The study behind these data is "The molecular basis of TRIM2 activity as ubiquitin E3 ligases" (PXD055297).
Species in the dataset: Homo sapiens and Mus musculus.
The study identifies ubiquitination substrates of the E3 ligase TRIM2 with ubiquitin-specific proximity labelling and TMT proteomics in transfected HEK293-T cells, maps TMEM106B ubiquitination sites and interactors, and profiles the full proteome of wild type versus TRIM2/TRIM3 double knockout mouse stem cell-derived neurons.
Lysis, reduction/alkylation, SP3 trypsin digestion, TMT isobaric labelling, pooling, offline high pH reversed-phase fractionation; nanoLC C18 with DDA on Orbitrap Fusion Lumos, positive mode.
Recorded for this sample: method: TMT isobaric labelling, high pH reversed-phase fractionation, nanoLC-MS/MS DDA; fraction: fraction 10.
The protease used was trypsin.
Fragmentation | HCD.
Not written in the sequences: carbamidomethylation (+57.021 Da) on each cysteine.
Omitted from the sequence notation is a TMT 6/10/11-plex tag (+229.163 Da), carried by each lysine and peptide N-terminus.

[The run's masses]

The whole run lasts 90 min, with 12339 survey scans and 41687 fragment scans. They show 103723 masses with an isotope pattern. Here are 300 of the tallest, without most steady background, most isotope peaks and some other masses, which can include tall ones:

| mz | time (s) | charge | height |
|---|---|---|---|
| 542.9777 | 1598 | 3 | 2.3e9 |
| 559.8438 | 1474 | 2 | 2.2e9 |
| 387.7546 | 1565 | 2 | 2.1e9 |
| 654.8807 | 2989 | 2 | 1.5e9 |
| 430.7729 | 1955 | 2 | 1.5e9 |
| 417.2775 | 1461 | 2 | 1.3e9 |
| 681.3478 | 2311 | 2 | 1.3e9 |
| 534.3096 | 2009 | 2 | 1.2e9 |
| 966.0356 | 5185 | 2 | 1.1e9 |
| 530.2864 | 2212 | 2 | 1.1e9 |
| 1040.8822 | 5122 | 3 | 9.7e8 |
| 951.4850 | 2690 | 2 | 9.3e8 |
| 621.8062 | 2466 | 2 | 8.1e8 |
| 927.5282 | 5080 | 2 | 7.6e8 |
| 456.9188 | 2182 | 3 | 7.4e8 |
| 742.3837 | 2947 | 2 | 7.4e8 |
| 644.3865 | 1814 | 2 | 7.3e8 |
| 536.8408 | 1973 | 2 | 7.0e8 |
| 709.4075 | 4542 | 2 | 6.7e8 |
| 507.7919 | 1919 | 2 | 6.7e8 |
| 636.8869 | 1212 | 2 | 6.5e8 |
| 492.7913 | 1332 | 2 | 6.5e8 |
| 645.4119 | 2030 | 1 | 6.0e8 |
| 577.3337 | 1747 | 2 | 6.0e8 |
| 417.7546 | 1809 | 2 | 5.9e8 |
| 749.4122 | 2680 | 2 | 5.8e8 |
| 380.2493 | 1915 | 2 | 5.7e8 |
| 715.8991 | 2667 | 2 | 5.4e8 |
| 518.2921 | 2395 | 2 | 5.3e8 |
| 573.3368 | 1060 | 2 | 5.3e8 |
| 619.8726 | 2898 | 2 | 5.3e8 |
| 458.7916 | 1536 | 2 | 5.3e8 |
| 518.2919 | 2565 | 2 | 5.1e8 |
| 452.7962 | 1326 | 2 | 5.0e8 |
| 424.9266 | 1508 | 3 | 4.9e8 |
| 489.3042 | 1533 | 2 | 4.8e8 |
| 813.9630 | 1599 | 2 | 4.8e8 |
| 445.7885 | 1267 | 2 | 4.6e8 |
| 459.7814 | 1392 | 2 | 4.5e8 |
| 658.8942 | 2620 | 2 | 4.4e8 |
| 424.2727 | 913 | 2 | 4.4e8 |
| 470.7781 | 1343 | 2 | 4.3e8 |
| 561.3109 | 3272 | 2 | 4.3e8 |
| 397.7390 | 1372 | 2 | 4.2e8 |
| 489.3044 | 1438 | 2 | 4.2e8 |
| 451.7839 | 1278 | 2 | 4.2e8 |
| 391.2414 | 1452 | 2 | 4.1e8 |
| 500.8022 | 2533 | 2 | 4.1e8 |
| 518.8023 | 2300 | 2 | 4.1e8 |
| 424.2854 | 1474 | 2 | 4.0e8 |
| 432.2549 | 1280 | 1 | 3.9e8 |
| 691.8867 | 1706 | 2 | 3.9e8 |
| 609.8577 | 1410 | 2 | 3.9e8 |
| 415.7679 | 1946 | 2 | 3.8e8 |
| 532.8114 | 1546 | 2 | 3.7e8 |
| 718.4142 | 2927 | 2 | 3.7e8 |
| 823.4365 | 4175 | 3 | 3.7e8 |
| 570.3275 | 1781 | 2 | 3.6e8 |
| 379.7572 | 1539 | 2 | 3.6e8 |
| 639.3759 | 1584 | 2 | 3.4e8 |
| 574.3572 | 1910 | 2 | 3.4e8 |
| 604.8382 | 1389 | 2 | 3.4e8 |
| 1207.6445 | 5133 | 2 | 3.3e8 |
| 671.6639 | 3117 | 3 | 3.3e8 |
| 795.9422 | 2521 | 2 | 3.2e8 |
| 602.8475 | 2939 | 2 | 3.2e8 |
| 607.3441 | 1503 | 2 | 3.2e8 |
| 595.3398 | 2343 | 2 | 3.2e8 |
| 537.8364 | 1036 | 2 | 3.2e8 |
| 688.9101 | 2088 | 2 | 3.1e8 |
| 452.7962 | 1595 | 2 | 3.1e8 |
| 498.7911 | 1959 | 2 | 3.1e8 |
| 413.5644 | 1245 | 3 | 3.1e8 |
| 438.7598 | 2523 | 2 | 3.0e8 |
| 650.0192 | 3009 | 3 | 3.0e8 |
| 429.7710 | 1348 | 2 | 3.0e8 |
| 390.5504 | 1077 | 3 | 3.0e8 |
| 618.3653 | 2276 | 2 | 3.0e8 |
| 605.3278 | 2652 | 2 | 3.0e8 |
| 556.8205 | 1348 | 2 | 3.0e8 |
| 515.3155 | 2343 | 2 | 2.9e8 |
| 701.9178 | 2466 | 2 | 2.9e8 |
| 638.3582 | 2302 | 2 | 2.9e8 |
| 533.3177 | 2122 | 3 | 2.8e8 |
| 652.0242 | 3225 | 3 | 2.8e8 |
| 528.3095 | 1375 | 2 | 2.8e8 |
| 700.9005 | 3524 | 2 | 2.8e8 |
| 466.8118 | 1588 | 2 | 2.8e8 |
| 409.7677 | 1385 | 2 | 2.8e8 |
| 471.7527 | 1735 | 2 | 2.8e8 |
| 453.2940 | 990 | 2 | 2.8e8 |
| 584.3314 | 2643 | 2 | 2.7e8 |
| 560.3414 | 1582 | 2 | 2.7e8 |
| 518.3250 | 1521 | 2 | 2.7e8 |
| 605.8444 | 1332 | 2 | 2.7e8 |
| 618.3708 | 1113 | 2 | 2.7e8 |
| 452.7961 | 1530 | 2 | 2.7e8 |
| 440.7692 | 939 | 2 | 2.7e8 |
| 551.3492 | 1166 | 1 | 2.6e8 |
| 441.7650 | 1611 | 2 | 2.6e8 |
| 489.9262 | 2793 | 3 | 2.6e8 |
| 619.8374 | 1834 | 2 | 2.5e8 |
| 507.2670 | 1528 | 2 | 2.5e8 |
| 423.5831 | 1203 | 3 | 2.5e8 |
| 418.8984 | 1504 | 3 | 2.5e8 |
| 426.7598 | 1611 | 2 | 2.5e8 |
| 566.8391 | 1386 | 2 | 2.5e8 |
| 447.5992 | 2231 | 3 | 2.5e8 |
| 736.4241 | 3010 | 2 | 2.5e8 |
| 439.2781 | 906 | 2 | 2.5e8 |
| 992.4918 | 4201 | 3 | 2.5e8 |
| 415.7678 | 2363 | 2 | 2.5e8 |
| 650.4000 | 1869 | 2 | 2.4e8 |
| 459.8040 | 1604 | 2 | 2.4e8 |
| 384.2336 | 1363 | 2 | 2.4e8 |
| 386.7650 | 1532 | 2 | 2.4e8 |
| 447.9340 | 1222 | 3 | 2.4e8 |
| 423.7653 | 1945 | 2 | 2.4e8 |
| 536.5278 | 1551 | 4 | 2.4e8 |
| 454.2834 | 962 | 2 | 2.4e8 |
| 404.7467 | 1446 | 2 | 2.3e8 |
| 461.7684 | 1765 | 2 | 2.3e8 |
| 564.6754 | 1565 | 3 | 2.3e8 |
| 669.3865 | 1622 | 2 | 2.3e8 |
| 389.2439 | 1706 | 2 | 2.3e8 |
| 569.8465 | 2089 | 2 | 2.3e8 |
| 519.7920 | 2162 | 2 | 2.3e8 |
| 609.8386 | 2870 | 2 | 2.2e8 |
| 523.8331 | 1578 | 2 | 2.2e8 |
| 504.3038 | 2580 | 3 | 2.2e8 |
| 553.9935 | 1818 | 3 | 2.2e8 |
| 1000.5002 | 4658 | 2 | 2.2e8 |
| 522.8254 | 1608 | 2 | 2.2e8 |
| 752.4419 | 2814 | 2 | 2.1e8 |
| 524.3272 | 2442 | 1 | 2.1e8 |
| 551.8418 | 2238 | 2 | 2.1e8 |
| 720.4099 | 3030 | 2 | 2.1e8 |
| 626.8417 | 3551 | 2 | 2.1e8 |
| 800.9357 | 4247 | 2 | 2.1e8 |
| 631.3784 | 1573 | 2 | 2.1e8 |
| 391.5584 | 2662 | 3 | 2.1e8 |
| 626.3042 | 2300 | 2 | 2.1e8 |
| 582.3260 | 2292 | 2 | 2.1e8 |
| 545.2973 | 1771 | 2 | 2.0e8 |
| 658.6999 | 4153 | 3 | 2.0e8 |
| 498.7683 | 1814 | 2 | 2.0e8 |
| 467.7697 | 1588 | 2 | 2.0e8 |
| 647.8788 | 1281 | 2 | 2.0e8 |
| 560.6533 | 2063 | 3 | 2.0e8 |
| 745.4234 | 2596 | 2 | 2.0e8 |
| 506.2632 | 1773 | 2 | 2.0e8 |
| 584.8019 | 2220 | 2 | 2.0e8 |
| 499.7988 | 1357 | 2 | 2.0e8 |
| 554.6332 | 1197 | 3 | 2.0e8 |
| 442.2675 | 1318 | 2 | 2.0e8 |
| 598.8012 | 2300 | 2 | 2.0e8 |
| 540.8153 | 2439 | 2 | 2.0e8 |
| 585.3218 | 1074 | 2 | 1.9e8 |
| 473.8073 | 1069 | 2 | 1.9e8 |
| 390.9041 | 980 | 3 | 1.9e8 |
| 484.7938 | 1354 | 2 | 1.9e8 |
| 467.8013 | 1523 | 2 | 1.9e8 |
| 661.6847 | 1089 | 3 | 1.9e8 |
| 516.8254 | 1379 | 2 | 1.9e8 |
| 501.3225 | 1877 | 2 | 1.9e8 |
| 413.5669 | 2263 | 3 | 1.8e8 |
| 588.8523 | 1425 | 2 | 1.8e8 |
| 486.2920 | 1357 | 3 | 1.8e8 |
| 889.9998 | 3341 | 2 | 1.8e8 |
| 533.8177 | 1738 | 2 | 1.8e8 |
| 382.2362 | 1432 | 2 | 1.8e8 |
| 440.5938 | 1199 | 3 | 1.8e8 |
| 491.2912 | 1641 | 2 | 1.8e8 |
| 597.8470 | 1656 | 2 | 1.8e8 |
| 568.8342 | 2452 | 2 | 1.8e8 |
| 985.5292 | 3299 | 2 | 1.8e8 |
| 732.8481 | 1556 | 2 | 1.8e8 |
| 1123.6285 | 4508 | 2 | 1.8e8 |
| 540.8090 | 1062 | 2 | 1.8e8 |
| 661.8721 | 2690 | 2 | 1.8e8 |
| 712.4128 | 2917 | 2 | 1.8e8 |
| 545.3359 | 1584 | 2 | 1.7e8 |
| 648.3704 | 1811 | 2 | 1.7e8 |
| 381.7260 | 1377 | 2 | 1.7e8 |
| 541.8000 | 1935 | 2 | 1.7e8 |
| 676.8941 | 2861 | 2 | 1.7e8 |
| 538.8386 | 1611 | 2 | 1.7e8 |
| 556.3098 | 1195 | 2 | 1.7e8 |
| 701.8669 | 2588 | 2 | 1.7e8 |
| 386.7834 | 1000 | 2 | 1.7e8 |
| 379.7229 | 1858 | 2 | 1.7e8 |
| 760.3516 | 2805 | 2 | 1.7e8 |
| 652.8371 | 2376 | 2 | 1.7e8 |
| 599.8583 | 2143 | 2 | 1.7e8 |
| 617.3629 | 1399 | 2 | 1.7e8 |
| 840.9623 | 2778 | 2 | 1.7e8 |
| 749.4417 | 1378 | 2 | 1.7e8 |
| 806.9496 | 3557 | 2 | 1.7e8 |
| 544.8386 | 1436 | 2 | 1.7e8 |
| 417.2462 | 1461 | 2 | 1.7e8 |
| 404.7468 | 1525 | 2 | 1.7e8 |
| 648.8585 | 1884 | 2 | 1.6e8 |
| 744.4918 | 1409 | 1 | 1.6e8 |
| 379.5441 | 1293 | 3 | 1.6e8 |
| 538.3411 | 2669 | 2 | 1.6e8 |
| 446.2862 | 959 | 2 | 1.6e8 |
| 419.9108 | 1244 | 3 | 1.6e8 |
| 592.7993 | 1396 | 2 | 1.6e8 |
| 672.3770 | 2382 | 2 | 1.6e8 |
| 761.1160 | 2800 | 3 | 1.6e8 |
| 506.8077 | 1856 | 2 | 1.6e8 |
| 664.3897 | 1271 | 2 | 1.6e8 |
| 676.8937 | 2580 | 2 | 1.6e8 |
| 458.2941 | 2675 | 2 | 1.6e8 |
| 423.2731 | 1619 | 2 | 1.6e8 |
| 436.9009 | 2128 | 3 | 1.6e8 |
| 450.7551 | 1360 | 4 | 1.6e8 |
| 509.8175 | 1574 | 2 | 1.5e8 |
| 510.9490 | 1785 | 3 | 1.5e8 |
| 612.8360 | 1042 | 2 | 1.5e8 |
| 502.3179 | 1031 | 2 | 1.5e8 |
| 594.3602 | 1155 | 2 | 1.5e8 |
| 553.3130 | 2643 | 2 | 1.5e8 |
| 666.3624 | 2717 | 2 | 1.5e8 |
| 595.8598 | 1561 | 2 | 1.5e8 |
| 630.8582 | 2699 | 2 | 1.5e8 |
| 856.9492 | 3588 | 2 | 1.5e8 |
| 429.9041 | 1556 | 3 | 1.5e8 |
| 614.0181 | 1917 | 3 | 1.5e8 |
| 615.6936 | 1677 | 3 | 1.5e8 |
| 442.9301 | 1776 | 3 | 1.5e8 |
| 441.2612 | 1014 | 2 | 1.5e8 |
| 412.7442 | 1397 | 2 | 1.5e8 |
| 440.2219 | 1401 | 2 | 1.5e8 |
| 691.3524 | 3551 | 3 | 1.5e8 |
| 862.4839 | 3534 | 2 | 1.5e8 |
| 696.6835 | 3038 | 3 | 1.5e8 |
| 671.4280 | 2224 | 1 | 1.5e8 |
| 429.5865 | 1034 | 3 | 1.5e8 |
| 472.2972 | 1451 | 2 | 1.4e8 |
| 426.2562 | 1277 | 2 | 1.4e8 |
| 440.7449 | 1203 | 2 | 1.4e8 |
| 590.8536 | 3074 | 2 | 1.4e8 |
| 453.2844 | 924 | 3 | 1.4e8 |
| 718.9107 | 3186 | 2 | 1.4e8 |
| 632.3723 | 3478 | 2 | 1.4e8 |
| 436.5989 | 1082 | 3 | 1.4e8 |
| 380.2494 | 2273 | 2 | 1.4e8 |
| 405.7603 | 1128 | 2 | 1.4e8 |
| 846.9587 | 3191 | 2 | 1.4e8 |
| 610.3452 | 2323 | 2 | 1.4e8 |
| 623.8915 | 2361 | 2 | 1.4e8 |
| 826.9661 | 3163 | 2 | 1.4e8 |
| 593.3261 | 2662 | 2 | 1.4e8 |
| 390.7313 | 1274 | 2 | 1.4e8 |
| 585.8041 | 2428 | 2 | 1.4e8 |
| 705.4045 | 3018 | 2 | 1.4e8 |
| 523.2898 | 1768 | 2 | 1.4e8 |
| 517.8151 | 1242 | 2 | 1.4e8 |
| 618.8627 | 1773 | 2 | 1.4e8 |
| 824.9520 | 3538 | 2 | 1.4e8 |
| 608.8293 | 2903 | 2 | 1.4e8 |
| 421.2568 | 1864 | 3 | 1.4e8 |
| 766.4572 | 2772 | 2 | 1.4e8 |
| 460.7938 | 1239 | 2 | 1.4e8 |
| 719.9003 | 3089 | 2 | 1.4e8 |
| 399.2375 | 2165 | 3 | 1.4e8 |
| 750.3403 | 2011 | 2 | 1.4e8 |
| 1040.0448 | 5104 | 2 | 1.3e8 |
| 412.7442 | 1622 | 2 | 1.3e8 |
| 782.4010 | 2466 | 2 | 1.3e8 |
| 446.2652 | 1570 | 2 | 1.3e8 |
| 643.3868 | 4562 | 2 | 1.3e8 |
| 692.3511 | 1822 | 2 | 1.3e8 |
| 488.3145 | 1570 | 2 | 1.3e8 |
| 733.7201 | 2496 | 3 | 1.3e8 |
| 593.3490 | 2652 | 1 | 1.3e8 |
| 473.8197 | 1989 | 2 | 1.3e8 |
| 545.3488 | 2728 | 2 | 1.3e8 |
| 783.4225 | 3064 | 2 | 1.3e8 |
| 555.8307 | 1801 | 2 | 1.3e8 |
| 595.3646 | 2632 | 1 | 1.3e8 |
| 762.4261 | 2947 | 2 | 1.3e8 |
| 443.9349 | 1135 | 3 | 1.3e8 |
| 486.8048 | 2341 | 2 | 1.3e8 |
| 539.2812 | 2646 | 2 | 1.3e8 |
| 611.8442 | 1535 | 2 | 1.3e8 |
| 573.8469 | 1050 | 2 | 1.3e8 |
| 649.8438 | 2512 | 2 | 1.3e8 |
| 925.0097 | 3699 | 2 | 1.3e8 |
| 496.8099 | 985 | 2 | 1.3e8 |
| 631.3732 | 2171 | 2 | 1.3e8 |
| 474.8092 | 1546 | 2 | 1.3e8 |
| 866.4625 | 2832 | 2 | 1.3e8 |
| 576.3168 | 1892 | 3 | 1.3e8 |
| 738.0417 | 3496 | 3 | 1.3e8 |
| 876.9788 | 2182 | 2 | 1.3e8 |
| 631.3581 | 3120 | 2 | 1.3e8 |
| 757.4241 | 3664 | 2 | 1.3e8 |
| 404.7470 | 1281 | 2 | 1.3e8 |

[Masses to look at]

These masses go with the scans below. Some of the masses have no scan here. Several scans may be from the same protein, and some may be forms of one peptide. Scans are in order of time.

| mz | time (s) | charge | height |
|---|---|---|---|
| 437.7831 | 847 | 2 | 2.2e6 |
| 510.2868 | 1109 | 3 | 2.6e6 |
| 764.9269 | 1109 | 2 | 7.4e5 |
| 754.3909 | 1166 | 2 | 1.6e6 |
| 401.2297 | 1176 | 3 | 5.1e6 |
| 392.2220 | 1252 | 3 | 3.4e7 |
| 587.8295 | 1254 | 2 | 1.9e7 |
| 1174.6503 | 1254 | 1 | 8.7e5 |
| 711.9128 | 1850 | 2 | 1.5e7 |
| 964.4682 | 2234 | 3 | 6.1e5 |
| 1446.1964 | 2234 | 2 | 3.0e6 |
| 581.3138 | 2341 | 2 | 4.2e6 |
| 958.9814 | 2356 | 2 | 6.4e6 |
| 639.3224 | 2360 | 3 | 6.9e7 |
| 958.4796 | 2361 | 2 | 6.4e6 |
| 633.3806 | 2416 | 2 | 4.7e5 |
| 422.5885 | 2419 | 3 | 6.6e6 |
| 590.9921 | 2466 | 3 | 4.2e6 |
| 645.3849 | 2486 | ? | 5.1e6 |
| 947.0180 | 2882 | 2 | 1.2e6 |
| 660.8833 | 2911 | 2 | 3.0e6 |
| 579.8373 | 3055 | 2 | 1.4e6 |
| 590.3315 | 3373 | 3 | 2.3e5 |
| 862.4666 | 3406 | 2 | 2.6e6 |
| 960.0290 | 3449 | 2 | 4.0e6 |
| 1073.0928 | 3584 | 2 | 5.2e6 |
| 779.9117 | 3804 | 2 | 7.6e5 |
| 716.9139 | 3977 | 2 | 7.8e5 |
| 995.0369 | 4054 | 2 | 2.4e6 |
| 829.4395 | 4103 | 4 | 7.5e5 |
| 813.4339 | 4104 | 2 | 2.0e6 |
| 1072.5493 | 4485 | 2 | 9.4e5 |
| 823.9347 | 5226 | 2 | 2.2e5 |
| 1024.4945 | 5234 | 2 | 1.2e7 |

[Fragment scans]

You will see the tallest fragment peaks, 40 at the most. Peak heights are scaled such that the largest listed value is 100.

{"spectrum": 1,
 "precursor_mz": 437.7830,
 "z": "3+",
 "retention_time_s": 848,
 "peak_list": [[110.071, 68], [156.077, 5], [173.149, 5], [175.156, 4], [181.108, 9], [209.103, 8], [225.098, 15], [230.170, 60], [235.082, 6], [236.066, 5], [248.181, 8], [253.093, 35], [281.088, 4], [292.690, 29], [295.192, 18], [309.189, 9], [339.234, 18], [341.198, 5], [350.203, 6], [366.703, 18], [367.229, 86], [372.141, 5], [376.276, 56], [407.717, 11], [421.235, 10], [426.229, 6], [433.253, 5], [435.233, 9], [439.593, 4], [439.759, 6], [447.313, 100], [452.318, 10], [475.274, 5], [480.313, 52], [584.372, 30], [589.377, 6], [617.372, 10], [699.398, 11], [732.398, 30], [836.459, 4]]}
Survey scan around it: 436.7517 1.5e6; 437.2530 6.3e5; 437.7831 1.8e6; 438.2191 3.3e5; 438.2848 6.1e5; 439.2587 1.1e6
Best match: unassigned

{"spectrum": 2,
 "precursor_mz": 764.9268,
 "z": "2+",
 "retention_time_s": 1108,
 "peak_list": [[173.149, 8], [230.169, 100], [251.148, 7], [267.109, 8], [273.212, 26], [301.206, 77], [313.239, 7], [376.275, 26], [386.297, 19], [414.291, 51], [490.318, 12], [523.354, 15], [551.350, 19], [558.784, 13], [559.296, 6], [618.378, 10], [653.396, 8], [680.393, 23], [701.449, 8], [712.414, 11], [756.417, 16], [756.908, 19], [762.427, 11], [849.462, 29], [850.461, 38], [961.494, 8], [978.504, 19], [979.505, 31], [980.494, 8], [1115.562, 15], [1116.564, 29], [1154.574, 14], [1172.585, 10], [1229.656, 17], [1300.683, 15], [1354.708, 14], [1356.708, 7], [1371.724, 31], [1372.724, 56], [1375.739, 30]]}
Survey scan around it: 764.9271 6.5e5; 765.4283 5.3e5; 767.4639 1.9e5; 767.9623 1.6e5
Best match: ALHESGSQNK (very high)
From: Testican-3 (Spock3, Q8BKV0)
Assigned peaks:
230.169	cleaved tag
251.148	internal LH
267.109	internal HE
273.212	a1+
301.206	b1+
376.275	y1+
386.297	a2+
414.291	b2+
490.318	y2+
523.354	a3+
551.350	b3+
618.378	y3+
680.393	b4+
756.417	p-NH3++
762.427	y5+
849.462	y6+
978.504	y7+
1115.562	y8+

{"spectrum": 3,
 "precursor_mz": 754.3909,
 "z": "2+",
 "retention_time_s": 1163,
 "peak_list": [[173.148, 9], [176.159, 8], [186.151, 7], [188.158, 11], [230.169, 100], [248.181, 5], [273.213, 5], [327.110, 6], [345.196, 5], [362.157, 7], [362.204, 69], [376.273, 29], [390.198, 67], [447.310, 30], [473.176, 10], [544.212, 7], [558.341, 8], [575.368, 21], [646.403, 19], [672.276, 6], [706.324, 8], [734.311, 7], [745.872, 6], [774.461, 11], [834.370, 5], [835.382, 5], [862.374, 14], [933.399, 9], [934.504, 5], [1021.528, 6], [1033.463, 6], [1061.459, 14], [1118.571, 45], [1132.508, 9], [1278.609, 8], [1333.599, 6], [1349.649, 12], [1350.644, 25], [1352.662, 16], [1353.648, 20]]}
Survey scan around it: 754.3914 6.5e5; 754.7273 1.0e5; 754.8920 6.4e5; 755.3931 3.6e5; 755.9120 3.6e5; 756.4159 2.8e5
Best match: CPSCQAQAK (very high)
From: Protein PML (Pml, Q60953)
Assigned peaks:
230.169	cleaved tag
362.204	a1+
376.273	y1+
390.198	b1+
447.310	y2+
473.176	internal PSCQ
544.212	internal PSCQA
558.341	y3-NH3+
575.368	y3+
646.403	y4+
672.276	internal PSCQAQ
734.311	b4+
745.872	p-NH3++
774.461	y5+
834.370	a5+
862.374	b5+
933.399	b6+
934.504	y6+
1021.528	y7+
1033.463	a7+
1061.459	b7+
1118.571	y8+
1132.508	b8+

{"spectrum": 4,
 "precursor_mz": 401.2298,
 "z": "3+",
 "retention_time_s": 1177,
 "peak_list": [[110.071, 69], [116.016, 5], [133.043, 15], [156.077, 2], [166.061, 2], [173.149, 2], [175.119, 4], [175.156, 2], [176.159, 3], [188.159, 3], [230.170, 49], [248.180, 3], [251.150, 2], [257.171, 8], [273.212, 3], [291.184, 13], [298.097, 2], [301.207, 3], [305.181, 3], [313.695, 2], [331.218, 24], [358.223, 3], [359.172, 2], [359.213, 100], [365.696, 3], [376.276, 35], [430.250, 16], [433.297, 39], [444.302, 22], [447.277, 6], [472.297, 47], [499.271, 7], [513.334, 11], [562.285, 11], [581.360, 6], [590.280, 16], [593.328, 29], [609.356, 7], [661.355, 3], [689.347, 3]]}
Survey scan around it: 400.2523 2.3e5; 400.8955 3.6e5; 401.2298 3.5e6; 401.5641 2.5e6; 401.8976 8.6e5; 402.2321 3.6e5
Best match: AGPPGCGK (very high)
From: Nuclear valosin-containing protein-like (Nvl, Q9DBY8)
Assigned peaks:
133.043	Imm-C(cam)
230.170	cleaved tag
273.212	a1+
301.207	b1+
376.276	y1+
433.297	y2+
581.360	a5+
593.328	y3+
609.356	b5+

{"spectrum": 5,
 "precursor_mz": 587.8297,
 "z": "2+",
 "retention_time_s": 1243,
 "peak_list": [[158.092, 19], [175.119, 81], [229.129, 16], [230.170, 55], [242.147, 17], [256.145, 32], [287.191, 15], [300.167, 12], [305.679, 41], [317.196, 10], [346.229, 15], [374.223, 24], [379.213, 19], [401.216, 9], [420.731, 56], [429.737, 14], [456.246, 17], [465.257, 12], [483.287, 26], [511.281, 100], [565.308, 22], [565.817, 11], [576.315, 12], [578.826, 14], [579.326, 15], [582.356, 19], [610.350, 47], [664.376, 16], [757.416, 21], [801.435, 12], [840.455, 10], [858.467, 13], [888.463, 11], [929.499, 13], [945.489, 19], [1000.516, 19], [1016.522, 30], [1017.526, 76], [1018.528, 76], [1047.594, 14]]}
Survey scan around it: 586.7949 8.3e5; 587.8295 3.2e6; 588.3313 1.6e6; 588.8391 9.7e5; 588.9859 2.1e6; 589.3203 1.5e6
Best match: GSHVFTAAR (very high)
From: Lupus La protein homolog (Ssb, P32067)
Assigned peaks:
158.092	y1-NH3+
175.119	y1+
229.129	y2-NH3+
230.170	cleaved tag
287.191	b1+
300.167	y3-NH3+
305.679	b4++
317.196	y3+
346.229	a2+
374.223	b2+
379.213	b5++
420.731	b6-H2O++
429.737	b6++
456.246	b7-H2O++
465.257	b7++
483.287	a3+
511.281	b3+
565.308	y5+
578.826	p-H2O++
579.326	p-H2O++ 13C
582.356	a4+
610.350	b4+
664.376	y6+
757.416	b5+
801.435	y7+
840.455	b6-H2O+
858.467	b6+
888.463	y8+
929.499	b7+

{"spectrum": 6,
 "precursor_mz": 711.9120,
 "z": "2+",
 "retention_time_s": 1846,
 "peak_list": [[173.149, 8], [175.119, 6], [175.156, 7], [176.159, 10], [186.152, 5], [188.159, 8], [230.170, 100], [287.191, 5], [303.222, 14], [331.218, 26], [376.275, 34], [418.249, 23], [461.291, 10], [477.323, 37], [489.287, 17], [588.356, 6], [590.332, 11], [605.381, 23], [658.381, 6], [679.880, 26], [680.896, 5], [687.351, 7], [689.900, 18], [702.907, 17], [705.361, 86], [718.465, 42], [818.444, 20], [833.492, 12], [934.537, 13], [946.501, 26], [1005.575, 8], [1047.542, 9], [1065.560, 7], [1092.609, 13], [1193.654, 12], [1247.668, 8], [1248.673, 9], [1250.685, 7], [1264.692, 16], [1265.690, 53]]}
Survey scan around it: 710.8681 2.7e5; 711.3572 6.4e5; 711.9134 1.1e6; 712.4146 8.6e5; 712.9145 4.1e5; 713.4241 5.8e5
Best match: TSATDLQTK (very high)
From: 3'(2'),5'-bisphosphate nucleotidase 1 (Bpnt1, Q9Z0S1)
Assigned peaks:
230.170	cleaved tag
303.222	a1+
331.218	b1+
376.275	y1+
418.249	b2+
461.291	a3+
477.323	y2+
489.287	b3+
588.356	y3-NH3+
590.332	b4+
605.381	y3+
687.351	b5-H2O+
702.907	p-H2O++
705.361	b5+
718.465	y4+
818.444	b6+
833.492	y5+
934.537	y6+
946.501	b7+
1005.575	y7+
1047.542	b8+
1092.609	y8+

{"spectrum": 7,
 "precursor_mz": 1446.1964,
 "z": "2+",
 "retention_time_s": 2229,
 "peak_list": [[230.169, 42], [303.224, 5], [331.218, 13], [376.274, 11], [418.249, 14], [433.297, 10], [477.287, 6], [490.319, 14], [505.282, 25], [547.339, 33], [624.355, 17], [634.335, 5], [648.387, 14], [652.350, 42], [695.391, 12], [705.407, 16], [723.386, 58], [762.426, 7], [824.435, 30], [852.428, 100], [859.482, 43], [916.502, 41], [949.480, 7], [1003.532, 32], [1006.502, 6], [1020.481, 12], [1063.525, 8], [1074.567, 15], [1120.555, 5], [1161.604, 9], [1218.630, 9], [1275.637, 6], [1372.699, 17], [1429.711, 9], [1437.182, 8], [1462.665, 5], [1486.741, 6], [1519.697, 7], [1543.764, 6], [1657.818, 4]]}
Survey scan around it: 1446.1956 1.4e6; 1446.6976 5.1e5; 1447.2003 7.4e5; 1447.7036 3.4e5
Best match: TSSFAEPGGGGGGGGGGPGGSASGPGGTGGGK (very high)
From: Glycogen synthase kinase-3 alpha (Gsk3a, Q2NL51)
Assigned peaks:
230.169	cleaved tag
303.224	a1+
331.218	b1+
376.274	y1+
418.249	b2+
433.297	y2+
477.287	a3+
490.319	y3+
505.282	b3+
547.339	y4+
624.355	a4+
634.335	b4-H2O+
648.387	y5+
652.350	b4+
695.391	a5+
705.407	y6+
723.386	b5+
762.426	y7+
824.435	a6+
852.428	b6+
859.482	y8+
916.502	y9+
949.480	b7+
1003.532	y10+
1006.502	b8+
1020.481	y26++
1063.525	b9+
1074.567	y11+
1161.604	y12+
1218.630	y13+
1275.637	y14+
1372.699	y15+
1429.711	y16+
1437.182	p-H2O++
1462.665	b16+
1486.741	y17+
1519.697	b17+
1543.764	y18+
1657.818	y20+

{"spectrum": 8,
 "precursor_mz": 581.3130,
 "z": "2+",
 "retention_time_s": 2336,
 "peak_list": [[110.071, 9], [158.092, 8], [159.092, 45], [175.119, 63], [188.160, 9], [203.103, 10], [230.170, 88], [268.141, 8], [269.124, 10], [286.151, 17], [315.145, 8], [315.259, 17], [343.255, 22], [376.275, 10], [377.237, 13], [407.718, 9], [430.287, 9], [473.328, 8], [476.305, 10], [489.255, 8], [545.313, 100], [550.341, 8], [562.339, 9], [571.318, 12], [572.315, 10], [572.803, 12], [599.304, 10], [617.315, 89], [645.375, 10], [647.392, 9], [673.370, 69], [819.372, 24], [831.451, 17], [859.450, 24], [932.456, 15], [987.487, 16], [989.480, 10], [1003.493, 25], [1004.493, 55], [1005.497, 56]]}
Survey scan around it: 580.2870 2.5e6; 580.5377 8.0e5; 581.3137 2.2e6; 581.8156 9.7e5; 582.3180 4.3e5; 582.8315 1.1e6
Best match: LSDQWQR (very high)
From: Nesprin-2 (Syne2, Q6ZWQ0)
Assigned peaks:
158.092	y1-NH3+
159.092	Imm-W
175.119	y1+
230.170	cleaved tag
286.151	y2-NH3+
315.145	internal QW
315.259	a1+
343.255	b1+
430.287	b2+
489.255	y3+
545.313	b3+
572.803	p-NH3++
599.304	y4-H2O+
617.315	y4+
645.375	a4+
673.370	b4+
819.372	y6+
831.451	a5+
859.450	b5+

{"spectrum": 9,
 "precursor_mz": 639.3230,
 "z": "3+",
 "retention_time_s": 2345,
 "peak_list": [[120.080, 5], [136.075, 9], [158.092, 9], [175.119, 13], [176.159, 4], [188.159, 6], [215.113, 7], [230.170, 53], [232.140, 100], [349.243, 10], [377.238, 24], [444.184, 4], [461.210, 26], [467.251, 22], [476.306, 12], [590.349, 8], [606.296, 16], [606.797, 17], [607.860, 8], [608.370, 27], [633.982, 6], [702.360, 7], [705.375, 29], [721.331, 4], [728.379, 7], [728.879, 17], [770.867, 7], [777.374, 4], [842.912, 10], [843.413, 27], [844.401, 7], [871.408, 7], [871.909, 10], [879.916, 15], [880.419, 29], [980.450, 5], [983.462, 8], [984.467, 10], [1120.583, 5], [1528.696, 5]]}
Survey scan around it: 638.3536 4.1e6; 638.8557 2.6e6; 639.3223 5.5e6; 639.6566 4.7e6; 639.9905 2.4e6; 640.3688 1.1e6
Best match: FVNDYDKDNDGR (very high)
From: Reticulocalbin-2 (Rcn2, Q8BP92)
Assigned peaks:
120.080	Imm-F
136.075	Imm-Y
158.092	y1-NH3+
175.119	y1+
215.113	y2-NH3+
230.170	cleaved tag
232.140	y2+
349.243	a1+
377.238	b1+
444.184	y4-NH3+
461.210	y4+
467.251	y6++
476.306	b2+
590.349	b3+
606.296	y8++
606.797	y8++ 13C
702.360	internal DKDN
705.375	b4+
728.379	b8++
842.912	b10++
983.462	b6+

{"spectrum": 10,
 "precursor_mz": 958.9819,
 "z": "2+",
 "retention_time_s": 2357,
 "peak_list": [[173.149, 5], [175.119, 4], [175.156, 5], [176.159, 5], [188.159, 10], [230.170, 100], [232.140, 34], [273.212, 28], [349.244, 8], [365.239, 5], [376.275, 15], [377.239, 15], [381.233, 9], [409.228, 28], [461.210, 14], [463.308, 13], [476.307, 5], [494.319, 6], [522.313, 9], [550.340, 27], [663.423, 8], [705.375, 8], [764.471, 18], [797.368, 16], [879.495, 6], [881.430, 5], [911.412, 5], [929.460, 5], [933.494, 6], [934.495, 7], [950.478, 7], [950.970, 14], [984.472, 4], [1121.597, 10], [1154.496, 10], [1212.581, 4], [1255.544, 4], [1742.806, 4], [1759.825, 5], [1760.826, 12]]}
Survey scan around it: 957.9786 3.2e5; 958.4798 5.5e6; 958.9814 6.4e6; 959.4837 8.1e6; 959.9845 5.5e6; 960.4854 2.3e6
Best match: FVNDYDKDNDGR selected as M+1 (very high)
From: Reticulocalbin-2 (Rcn2, Q8BP92)
Assigned peaks:
175.119	y1+
230.170	cleaved tag
232.140	y2+
349.244	a1+
377.239	b1+
461.210	y4+
476.307	b2+
705.375	b4+
933.494	y6+
934.495	y6+ 13C

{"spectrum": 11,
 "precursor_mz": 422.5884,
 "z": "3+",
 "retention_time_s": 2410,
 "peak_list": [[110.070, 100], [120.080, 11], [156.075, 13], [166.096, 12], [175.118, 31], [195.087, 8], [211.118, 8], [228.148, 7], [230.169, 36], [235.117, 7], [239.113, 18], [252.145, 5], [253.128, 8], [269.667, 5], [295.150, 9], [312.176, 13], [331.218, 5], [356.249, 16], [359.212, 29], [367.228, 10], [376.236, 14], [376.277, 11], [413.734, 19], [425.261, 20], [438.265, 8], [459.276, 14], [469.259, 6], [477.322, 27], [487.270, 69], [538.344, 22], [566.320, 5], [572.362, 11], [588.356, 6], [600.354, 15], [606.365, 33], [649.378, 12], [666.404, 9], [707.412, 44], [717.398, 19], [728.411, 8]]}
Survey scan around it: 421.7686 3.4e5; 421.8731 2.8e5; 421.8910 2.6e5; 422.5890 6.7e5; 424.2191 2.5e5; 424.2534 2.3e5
Best match: EQIQLLHR (very high)
From: Nesprin-2 (Syne2, Q6ZWQ0)
Assigned peaks:
110.070	Imm-H
175.118	y1+
230.169	cleaved tag
295.150	y2-NH3+
312.176	y2+
331.218	a1+
359.212	b1+
425.261	y3+
459.276	a2+
469.259	b2-H2O+
487.270	b2+
538.344	y4+
572.362	a3+
600.354	b3+
649.378	y5-NH3+
666.404	y5+
728.411	b4+

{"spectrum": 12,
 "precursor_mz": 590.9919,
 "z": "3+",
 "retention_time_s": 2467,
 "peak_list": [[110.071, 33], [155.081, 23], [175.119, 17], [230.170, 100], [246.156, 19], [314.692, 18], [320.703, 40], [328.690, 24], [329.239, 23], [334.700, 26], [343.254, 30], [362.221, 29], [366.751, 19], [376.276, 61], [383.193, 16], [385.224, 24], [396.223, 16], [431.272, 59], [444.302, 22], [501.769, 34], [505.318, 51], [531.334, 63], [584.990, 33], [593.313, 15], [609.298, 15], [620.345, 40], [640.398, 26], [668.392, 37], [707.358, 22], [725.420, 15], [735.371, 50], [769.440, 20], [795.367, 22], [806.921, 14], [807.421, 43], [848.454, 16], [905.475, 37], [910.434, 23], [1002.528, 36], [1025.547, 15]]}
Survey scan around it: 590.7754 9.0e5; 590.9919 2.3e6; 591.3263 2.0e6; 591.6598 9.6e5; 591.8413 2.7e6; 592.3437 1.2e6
Best match: LTSHTPGLDDEK (very high)
From: Nesprin-2 (Syne2, Q6ZWQ0)
Assigned peaks:
110.071	Imm-H
155.081	internal PG
230.170	cleaved tag
334.700	b4++
343.254	b1+
376.276	y1+
383.193	internal PGLD
385.224	b5++
444.302	b2+
501.769	y7++
505.318	y2+
531.334	b3+
584.990	p-H2O+++
620.345	y3+
640.398	a4+
668.392	b4+
735.371	y4+
769.440	b5+
848.454	y5+
905.475	y6+
1002.528	y7+

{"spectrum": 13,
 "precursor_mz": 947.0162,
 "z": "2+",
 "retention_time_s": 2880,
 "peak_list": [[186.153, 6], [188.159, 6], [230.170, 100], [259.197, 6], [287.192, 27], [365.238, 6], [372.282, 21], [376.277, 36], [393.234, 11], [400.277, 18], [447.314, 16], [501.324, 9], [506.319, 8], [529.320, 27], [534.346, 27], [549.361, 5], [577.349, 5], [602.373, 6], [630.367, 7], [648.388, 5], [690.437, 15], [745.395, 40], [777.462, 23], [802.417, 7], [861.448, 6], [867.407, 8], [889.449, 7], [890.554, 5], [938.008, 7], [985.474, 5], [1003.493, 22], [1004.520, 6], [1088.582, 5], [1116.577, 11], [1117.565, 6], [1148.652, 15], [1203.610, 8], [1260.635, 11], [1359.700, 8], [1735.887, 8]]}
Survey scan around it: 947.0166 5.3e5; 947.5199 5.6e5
Best match: GIETDGSNLSGVSAK (very high)
From: Suppressor of fused homolog (Sufu, Q9Z0P7)
Assigned peaks:
230.170	cleaved tag
259.197	a1+
287.192	b1+
372.282	a2+
376.277	y1+
400.277	b2+
447.314	y2+
501.324	a3+
529.320	b3+
534.346	y3+
602.373	a4+
630.367	b4+
690.437	y5+
745.395	b5+
777.462	y6+
802.417	b6+
889.449	b7+
890.554	y7+
985.474	b8-H2O+
1003.493	b8+
1088.582	a9+
1116.577	b9+
1148.652	y10+
1203.610	b10+
1260.635	b11+
1359.700	b12+

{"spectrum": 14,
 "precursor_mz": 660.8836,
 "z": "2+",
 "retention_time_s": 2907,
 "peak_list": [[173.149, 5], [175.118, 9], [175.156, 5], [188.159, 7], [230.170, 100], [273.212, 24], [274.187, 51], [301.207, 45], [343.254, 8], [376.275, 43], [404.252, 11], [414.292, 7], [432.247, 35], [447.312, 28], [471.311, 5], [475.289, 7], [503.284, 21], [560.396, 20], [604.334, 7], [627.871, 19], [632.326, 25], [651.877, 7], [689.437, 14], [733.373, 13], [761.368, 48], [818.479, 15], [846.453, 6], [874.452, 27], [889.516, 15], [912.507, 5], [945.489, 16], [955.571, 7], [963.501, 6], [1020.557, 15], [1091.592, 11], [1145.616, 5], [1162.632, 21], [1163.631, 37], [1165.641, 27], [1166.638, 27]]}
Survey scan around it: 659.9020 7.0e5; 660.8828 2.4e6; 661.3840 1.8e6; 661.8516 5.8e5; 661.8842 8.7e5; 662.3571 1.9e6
Best match: AMAEELAK (very high)
From: FAST kinase domain-containing protein 4 (Tbrg4, Q91YM4)
Assigned peaks:
230.170	cleaved tag
273.212	a1+
301.207	b1+
376.275	y1+
404.252	a2+
432.247	b2+
447.312	y2+
475.289	a3+
503.284	b3+
560.396	y3+
604.334	a4+
632.326	b4+
651.877	p-H2O++
689.437	y4+
733.373	a5+
761.368	b5+
818.479	y5+
846.453	a6+
874.452	b6+
889.516	y6+
945.489	b7+
1020.557	y7+

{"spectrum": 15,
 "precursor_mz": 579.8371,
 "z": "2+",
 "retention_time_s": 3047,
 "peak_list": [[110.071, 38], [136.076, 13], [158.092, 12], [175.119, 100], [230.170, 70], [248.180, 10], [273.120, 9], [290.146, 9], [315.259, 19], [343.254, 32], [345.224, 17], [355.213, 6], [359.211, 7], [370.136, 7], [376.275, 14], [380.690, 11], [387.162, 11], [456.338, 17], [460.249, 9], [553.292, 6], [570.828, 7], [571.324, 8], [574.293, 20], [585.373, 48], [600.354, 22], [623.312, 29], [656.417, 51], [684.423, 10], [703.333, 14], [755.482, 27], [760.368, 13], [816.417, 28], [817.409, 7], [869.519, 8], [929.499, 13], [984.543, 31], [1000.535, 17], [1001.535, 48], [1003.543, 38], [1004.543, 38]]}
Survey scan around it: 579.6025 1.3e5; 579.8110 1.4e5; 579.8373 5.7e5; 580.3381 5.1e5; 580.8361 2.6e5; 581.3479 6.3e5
Best match: LLEAVNDR (very high)
From: Protein PML (Pml, Q60953)
Assigned peaks:
158.092	y1-NH3+
175.119	y1+
230.170	cleaved tag
273.120	y2-NH3+
290.146	y2+
315.259	a1+
343.254	b1+
387.162	y3-NH3+
456.338	b2+
570.828	p-H2O++
571.324	p-NH3++
574.293	y5+
585.373	b3+
656.417	b4+
703.333	y6+
755.482	b5+
816.417	y7+
869.519	b6+
984.543	b7+

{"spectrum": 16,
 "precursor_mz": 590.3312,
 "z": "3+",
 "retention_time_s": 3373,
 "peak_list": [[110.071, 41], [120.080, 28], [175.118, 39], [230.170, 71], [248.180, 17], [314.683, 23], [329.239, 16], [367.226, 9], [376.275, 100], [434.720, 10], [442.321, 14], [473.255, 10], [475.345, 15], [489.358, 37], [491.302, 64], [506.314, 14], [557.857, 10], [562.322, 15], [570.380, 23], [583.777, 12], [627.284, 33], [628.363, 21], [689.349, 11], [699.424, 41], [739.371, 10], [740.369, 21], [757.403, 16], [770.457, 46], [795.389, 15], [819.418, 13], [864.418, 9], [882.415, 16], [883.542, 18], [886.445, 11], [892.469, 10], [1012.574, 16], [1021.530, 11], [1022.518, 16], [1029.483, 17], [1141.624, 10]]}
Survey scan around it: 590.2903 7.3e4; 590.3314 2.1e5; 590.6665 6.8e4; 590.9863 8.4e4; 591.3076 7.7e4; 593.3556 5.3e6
Best match: VIQEALEEHDK (very high)
From: Reticulocalbin-2 (Rcn2, Q8BP92)
Assigned peaks:
110.071	Imm-H
230.170	cleaved tag
314.683	y3++
329.239	b1+
376.275	y1+
434.720	y5-H2O++
442.321	b2+
491.302	y2+
570.380	b3+
628.363	y3+
699.424	b4+
740.369	y4-NH3+
757.403	y4+
770.457	b5+
883.542	b6+
886.445	y5+
1141.624	b8+

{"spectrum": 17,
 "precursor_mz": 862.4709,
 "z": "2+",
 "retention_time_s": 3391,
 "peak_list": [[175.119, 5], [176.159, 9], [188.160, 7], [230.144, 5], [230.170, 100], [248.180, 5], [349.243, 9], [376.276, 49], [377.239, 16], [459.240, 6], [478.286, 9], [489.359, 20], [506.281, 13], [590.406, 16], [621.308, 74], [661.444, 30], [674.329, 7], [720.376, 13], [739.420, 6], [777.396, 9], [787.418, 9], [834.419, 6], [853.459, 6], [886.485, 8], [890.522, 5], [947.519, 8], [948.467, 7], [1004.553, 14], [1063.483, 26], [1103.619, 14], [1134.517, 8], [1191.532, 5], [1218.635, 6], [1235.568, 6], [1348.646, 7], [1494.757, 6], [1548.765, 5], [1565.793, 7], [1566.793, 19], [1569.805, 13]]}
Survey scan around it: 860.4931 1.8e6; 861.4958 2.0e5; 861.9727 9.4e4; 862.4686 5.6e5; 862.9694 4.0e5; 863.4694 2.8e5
Best match: FEDVGGNDATLK (high)
From: Nuclear valosin-containing protein-like (Nvl, Q9DBY8)
Assigned peaks:
230.170	cleaved tag
349.243	a1+
376.276	y1+
377.239	b1+
478.286	a2+
489.359	y2+
506.281	b2+
590.406	y3+
621.308	b3+
661.444	y4+
720.376	b4+
777.396	b5+
834.419	b6+
853.459	p-H2O++
890.522	y6+
947.519	y7+
948.467	b7+
1004.553	y8+
1063.483	b8+
1103.619	y9+
1134.517	b9+
1218.635	y10+
1235.568	b10+
1348.646	b11+
Probably mixed in: NDSQLVVEAYK, charge 2, m/z 862.48; its peaks: b2+ 459.240, b4+ 674.329, y4+ 739.420, b5+ 787.418, b6+ 886.485

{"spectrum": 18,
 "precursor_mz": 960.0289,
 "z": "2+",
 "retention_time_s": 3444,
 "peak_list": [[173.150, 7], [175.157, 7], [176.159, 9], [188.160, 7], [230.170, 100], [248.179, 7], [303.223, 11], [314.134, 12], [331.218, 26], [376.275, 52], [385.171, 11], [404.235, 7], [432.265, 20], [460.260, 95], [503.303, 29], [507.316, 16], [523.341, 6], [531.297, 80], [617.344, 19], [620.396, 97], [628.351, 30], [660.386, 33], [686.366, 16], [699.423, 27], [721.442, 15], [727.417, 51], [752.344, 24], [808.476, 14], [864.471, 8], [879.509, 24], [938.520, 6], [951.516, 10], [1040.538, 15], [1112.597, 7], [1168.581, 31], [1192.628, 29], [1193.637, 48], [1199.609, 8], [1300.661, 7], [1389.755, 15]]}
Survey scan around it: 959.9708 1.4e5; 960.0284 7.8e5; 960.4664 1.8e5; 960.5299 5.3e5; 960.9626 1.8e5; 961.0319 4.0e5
Best match: TEAPVPTDASTPFK (very high)
From: Nesprin-2 (Syne2, Q6ZWQ0)
Assigned peaks:
230.170	cleaved tag
303.223	a1+
314.134	internal PTD
331.218	b1+
376.275	y1+
385.171	internal PTDA
432.265	a2+
460.260	b2+
503.303	a3+
523.341	y2+
531.297	b3+
620.396	y3+
628.351	b4+
686.366	y11-NH3++
699.423	a5+
721.442	y4+
727.417	b5+
808.476	y5+
879.509	y6+
951.516	p-NH3++
1040.538	b8+
1192.628	y9+

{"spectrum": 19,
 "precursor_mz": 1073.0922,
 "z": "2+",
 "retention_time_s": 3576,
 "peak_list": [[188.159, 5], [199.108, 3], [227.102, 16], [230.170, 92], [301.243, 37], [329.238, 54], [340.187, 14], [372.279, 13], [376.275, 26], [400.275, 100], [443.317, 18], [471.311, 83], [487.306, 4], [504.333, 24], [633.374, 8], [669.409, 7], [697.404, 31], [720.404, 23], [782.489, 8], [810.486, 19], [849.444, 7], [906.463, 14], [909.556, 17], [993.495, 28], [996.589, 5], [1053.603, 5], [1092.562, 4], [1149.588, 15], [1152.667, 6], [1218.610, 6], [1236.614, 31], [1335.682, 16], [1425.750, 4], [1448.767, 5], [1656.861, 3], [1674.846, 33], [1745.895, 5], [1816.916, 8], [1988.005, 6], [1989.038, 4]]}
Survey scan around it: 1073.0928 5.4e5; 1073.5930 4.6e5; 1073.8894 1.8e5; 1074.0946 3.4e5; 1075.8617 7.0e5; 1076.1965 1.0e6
Best match: VAAPEIVSGVSGESEQK (very high)
From: Nuclear valosin-containing protein-like (Nvl, Q9DBY8)
Assigned peaks:
199.108	internal PE-CO
227.102	internal PE
230.170	cleaved tag
301.243	a1+
329.238	b1+
340.187	internal PEI
372.279	a2+
376.275	y1+
400.275	b2+
443.317	a3+
471.311	b3+
487.306	y2-NH3+
504.333	y2+
633.374	y3+
669.409	a5+
697.404	b5+
720.404	y4+
782.489	a6+
810.486	b6+
849.444	y5+
906.463	y6+
909.556	b7+
993.495	y7+
996.589	b8+
1053.603	b9+
1092.562	y8+
1149.588	y9+
1152.667	b10+
1218.610	y10-H2O+
1236.614	y10+
1335.682	y11+
1425.750	b13+
1448.767	y12+
1656.861	y14-H2O+
1674.846	y14+
1745.895	y15+
1816.916	y16+

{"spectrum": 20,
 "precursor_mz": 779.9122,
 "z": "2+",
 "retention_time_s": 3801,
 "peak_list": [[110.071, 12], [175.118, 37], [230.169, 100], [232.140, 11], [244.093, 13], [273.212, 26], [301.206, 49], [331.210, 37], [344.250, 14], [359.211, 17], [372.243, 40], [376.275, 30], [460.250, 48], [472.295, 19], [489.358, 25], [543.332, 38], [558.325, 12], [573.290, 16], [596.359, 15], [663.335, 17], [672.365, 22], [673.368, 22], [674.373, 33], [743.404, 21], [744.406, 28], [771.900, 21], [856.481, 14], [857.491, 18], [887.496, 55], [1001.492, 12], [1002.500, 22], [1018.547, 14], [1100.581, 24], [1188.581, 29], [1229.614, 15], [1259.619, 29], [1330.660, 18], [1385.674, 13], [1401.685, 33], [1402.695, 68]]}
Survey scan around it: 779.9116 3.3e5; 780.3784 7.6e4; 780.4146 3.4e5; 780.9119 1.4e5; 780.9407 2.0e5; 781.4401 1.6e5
Best match: AAWNALQDEVGR (very high)
From: Optic atrophy 3 protein homolog (Opa3, Q505D7)
Assigned peaks:
175.118	y1+
230.169	cleaved tag
232.140	y2+
273.212	a1+
301.206	b1+
331.210	y3+
344.250	a2+
372.243	b2+
460.250	y4+
558.325	b3+
672.365	b4+
743.404	b5+
856.481	b6+
1001.492	y9+

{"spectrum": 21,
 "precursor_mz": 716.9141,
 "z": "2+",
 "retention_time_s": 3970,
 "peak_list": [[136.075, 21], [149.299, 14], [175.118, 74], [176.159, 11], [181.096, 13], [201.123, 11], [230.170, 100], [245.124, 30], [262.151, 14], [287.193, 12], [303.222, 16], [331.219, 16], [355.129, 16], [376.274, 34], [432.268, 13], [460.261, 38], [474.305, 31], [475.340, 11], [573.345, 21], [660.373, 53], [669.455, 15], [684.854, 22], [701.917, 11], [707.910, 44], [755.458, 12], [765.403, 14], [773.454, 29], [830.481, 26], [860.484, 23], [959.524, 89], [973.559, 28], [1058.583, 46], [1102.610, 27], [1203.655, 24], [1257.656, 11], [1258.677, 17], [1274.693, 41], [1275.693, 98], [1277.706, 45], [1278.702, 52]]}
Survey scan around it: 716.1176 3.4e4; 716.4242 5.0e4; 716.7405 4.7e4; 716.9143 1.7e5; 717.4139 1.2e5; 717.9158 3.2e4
Best match: TELSLGEVISR (very high)
From: Nesprin-2 (Syne2, Q6ZWQ0)
Assigned peaks:
175.118	y1+
201.123	internal LS
230.170	cleaved tag
245.124	y2-NH3+
262.151	y2+
303.222	a1+
331.219	b1+
432.268	a2+
460.261	b2+
474.305	y4+
573.345	b3+
660.373	b4+
707.910	p-H2O++
755.458	b5-H2O+
773.454	b5+
830.481	b6+
860.484	y8+
959.524	b7+
973.559	y9+
1058.583	b8+
1102.610	y10+

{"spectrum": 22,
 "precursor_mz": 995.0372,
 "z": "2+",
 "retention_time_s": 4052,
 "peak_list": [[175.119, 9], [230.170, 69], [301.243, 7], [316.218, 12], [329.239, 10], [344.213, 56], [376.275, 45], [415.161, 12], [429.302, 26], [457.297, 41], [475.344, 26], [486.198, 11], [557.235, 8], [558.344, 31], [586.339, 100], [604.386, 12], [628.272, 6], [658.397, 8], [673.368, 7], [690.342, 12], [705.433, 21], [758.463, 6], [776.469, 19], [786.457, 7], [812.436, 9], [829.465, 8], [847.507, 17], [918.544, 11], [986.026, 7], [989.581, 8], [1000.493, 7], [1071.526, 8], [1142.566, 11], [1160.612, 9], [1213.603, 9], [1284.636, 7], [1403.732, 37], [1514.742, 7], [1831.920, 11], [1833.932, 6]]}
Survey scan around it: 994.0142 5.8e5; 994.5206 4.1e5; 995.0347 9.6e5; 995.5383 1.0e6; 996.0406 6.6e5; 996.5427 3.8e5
Best match: NLEPEW[Oxidation]AAAASEVK (moderate)
From: Protein disulfide-isomerase A6 (PDIA6, Q15084, Homo sapiens), if the peptide is right
Assigned peaks:
230.170	cleaved tag
316.218	a1+
344.213	b1+
376.275	y1+
429.302	a2+
457.297	b2+
475.344	y2+
558.344	a3+
586.339	b3+
604.386	y3+
812.436	b5+
986.026	p-H2O++
1160.612	y9-NH3+
1403.732	y11+
1514.742	b12+

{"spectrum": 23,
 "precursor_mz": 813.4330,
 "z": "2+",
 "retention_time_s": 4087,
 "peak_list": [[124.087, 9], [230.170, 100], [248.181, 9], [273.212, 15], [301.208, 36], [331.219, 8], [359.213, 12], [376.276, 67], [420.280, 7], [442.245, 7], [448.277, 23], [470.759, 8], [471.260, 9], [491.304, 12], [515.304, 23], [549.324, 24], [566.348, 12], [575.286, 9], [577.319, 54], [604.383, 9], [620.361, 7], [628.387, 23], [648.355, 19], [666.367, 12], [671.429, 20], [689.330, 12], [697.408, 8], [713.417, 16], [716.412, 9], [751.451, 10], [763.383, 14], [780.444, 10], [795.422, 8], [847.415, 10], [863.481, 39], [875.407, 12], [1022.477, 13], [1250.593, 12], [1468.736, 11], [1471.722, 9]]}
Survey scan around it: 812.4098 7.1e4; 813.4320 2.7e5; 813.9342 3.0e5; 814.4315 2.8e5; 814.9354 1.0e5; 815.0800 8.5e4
Best match: ESEGGWFIDK (very high)
From: Nuclear valosin-containing protein-like (Nvl, Q9DBY8)
Assigned peaks:
230.170	cleaved tag
331.219	a1+
359.213	b1+
376.276	y1+
491.304	y2+
575.286	b3+
604.383	y3+
689.330	b5+
751.451	y4+
847.415	a6+
875.407	b6+
1022.477	b7+
1250.593	b9+

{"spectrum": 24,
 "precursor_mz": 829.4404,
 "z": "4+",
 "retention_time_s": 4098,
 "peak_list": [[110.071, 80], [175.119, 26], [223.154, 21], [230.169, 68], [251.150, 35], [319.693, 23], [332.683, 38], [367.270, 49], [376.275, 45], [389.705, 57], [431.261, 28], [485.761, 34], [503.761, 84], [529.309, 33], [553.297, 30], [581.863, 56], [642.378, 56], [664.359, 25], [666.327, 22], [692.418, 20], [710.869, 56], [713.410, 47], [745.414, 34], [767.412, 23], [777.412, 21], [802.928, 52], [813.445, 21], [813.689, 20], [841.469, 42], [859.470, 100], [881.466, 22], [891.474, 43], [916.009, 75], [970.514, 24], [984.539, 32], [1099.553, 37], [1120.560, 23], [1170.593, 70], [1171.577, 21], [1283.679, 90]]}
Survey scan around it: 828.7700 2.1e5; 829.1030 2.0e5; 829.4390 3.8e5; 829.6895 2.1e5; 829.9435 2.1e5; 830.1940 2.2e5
Best match: NQGIAQEEALHLIDEM[Oxidation]DLNSDKK (very high)
From: Reticulocalbin-2 (Rcn2, Q8BP92)
Assigned peaks:
110.071	Imm-H
223.154	internal LH-CO
230.169	cleaved tag
251.150	internal LH
367.270	y2++
376.275	y1+
581.863	y6++
642.378	b4+
710.869	b11++
713.410	b5+
745.414	y9-CH4SO++
767.412	b12++
777.412	y9++
813.445	p-CH4SO++++
813.689	p-CH4SO++++ 13C
841.469	b6+
859.470	y11-CH4SO++
881.466	b14++
891.474	y11++
970.514	b7+
1099.553	b8+
1170.593	b9+
1283.679	b10+

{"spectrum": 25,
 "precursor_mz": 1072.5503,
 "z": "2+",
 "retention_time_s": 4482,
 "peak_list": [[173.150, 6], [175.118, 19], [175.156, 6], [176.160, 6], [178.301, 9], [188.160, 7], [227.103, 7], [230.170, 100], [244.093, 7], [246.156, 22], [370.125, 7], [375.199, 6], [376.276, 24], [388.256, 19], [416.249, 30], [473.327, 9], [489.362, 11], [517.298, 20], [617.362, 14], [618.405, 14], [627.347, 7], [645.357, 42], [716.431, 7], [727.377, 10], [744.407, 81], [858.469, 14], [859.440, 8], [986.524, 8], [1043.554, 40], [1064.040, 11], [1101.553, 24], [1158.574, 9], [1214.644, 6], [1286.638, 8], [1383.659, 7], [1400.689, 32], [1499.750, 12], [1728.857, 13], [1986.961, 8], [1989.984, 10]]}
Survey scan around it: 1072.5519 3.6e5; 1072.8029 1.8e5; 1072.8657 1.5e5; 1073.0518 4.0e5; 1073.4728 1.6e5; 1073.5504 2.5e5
Best match: WTQVNQDLADQLQEAR (very high)
From: Nesprin-2 (Syne2, Q6ZWQ0)
Assigned peaks:
175.118	y1+
230.170	cleaved tag
244.093	internal QD
246.156	y2+
375.199	y3+
388.256	a1+
416.249	b1+
517.298	b2+
617.362	a3+
627.347	b3-H2O+
645.357	b3+
727.377	y6-NH3+
744.407	y6+
858.469	b5+
859.440	y7+
986.524	b6+
1043.554	y9+
1064.040	p-NH3++
1101.553	b7+
1158.574	y10+
1214.644	b8+
1286.638	y11+
1383.659	b10-NH3+
1400.689	b10+
1499.750	y13+
1728.857	y15+

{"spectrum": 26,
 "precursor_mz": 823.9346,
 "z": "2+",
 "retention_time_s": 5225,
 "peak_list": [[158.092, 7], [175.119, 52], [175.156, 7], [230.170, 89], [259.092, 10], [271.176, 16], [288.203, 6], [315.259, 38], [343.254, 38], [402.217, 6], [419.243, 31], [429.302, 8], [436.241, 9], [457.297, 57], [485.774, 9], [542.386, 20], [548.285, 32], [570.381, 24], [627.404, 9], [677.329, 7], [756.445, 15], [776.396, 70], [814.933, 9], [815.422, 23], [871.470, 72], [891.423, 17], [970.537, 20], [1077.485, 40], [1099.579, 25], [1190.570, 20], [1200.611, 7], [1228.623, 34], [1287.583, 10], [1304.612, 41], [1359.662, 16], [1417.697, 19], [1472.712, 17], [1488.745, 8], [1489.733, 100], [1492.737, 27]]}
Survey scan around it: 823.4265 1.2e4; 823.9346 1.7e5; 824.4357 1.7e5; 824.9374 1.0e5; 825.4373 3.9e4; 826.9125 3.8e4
Best match: no reliable match

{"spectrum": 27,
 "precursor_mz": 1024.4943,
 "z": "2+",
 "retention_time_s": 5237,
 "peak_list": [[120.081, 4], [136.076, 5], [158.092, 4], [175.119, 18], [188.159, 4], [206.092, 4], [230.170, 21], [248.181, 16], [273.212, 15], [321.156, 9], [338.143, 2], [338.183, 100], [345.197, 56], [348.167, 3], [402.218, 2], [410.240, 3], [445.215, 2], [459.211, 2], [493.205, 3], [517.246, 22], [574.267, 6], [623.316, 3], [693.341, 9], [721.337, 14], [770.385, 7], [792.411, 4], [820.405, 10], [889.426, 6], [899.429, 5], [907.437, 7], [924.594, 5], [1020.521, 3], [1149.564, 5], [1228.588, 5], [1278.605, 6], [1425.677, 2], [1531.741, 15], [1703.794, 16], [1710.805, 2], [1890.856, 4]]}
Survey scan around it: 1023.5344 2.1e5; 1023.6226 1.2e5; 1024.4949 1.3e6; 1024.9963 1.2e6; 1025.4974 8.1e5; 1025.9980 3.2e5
Best match: N[Deamidated]GDGFVSLEEFLGDYR (very high)
From: Reticulocalbin-2 (Rcn2, Q8BP92)
Assigned peaks:
120.081	Imm-F
136.076	Imm-Y
158.092	y1-NH3+
175.119	y1+
230.170	cleaved tag
321.156	y2-NH3+
338.183	y2+
345.197	b1+
402.218	b2+
459.211	internal SLEE
493.205	y4-NH3+
517.246	b3+
574.267	b4+
623.316	y5+
693.341	a5+
721.337	b5+
770.385	y6+
792.411	a6+
820.405	b6+
889.426	b7-H2O+
899.429	y7+
907.437	b7+
1020.521	b8+
1149.564	b9+
1228.588	y10+
1278.605	b10+
1425.677	b11+
1531.741	y13+
1703.794	y15+
1710.805	b14+

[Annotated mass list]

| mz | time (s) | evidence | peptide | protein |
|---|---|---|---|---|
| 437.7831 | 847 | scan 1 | unknown | - |
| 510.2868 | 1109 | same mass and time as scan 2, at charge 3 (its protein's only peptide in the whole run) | ALHESGSQNK | Spock3 (rests on one peptide) |
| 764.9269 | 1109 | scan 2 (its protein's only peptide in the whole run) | ALHESGSQNK | Spock3 (rests on one peptide) |
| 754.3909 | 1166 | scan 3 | CPSCQAQAK | Pml |
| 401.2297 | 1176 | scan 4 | AGPPGCGK | Nvl |
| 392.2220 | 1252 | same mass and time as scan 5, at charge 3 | GSHVFTAAR | Ssb |
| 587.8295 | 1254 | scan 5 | GSHVFTAAR | Ssb |
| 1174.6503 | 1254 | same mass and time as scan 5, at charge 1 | GSHVFTAAR | Ssb |
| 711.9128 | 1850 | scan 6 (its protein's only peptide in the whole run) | TSATDLQTK | Bpnt1 (rests on one peptide) |
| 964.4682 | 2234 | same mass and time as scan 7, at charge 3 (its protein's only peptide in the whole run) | TSSFAEPGGGGGGGGGGPGGSASGPGGTGGGK | Gsk3a (rests on one peptide) |
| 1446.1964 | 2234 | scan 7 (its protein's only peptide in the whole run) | TSSFAEPGGGGGGGGGGPGGSASGPGGTGGGK | Gsk3a (rests on one peptide) |
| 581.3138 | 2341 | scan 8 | LSDQWQR | Syne2 |
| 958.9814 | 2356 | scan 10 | FVNDYDKDNDGR selected as M+1 | Rcn2 |
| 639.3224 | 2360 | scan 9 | FVNDYDKDNDGR | Rcn2 |
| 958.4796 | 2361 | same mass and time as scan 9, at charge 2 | FVNDYDKDNDGR | Rcn2 |
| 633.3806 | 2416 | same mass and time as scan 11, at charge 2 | EQIQLLHR | Syne2 |
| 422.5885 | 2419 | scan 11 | EQIQLLHR | Syne2 |
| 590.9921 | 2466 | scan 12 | LTSHTPGLDDEK | Syne2 |
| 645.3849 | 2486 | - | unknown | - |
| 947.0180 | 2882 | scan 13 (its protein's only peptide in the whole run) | GIETDGSNLSGVSAK | Sufu (rests on one peptide) |
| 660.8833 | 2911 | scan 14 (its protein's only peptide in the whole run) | AMAEELAK | Tbrg4 (rests on one peptide) |
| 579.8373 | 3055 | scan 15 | LLEAVNDR | Pml |
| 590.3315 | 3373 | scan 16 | VIQEALEEHDK | Rcn2 |
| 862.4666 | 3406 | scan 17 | FEDVGGNDATLK | Nvl |
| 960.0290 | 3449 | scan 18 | TEAPVPTDASTPFK | Syne2 |
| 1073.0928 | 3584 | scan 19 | VAAPEIVSGVSGESEQK | Nvl |
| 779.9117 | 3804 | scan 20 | AAWNALQDEVGR | Opa3 |
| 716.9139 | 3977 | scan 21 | TELSLGEVISR | Syne2 |
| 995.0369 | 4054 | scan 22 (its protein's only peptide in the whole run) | NLEPEW[Oxidation]AAAASEVK (uncertain) | PDIA6, if the peptide is right (rests on one peptide) |
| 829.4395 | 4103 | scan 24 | NQGIAQEEALHLIDEM[Oxidation]DLNSDKK | Rcn2 |
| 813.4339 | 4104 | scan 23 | ESEGGWFIDK | Nvl |
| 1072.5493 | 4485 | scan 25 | WTQVNQDLADQLQEAR | Syne2 |
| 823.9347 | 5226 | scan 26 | unknown | - |
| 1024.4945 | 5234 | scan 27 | N[Deamidated]GDGFVSLEEFLGDYR | Rcn2 |

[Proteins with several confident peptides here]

- Scans 3 and 15: 2 peptides of Protein PML (Pml, Q60953). These scans cover residues 62-70 and 301-308 of its 885 residues.
- Scans 4, 17, 19 and 23: 4 peptides of Nuclear valosin-containing protein-like (Nvl, Q9DBY8). These scans cover residues 167-176, 263-274, 328-344 and 620-627 of its 855 residues.
- Scans 8, 11, 12, 18, 21 and 25: 6 peptides of Nesprin-2 (Syne2, Q6ZWQ0). These scans cover residues 5352-5367, 5664-5670, 5781-5791, 5876-5883, 6334-6345 and 6464-6477 of its 6874 residues.
- Scans 9, 10, 16, 24 and 27: 4 peptides of Reticulocalbin-2 (Rcn2, Q8BP92). These scans cover residues 193-219, 238-249 and 263-285 of its 320 residues.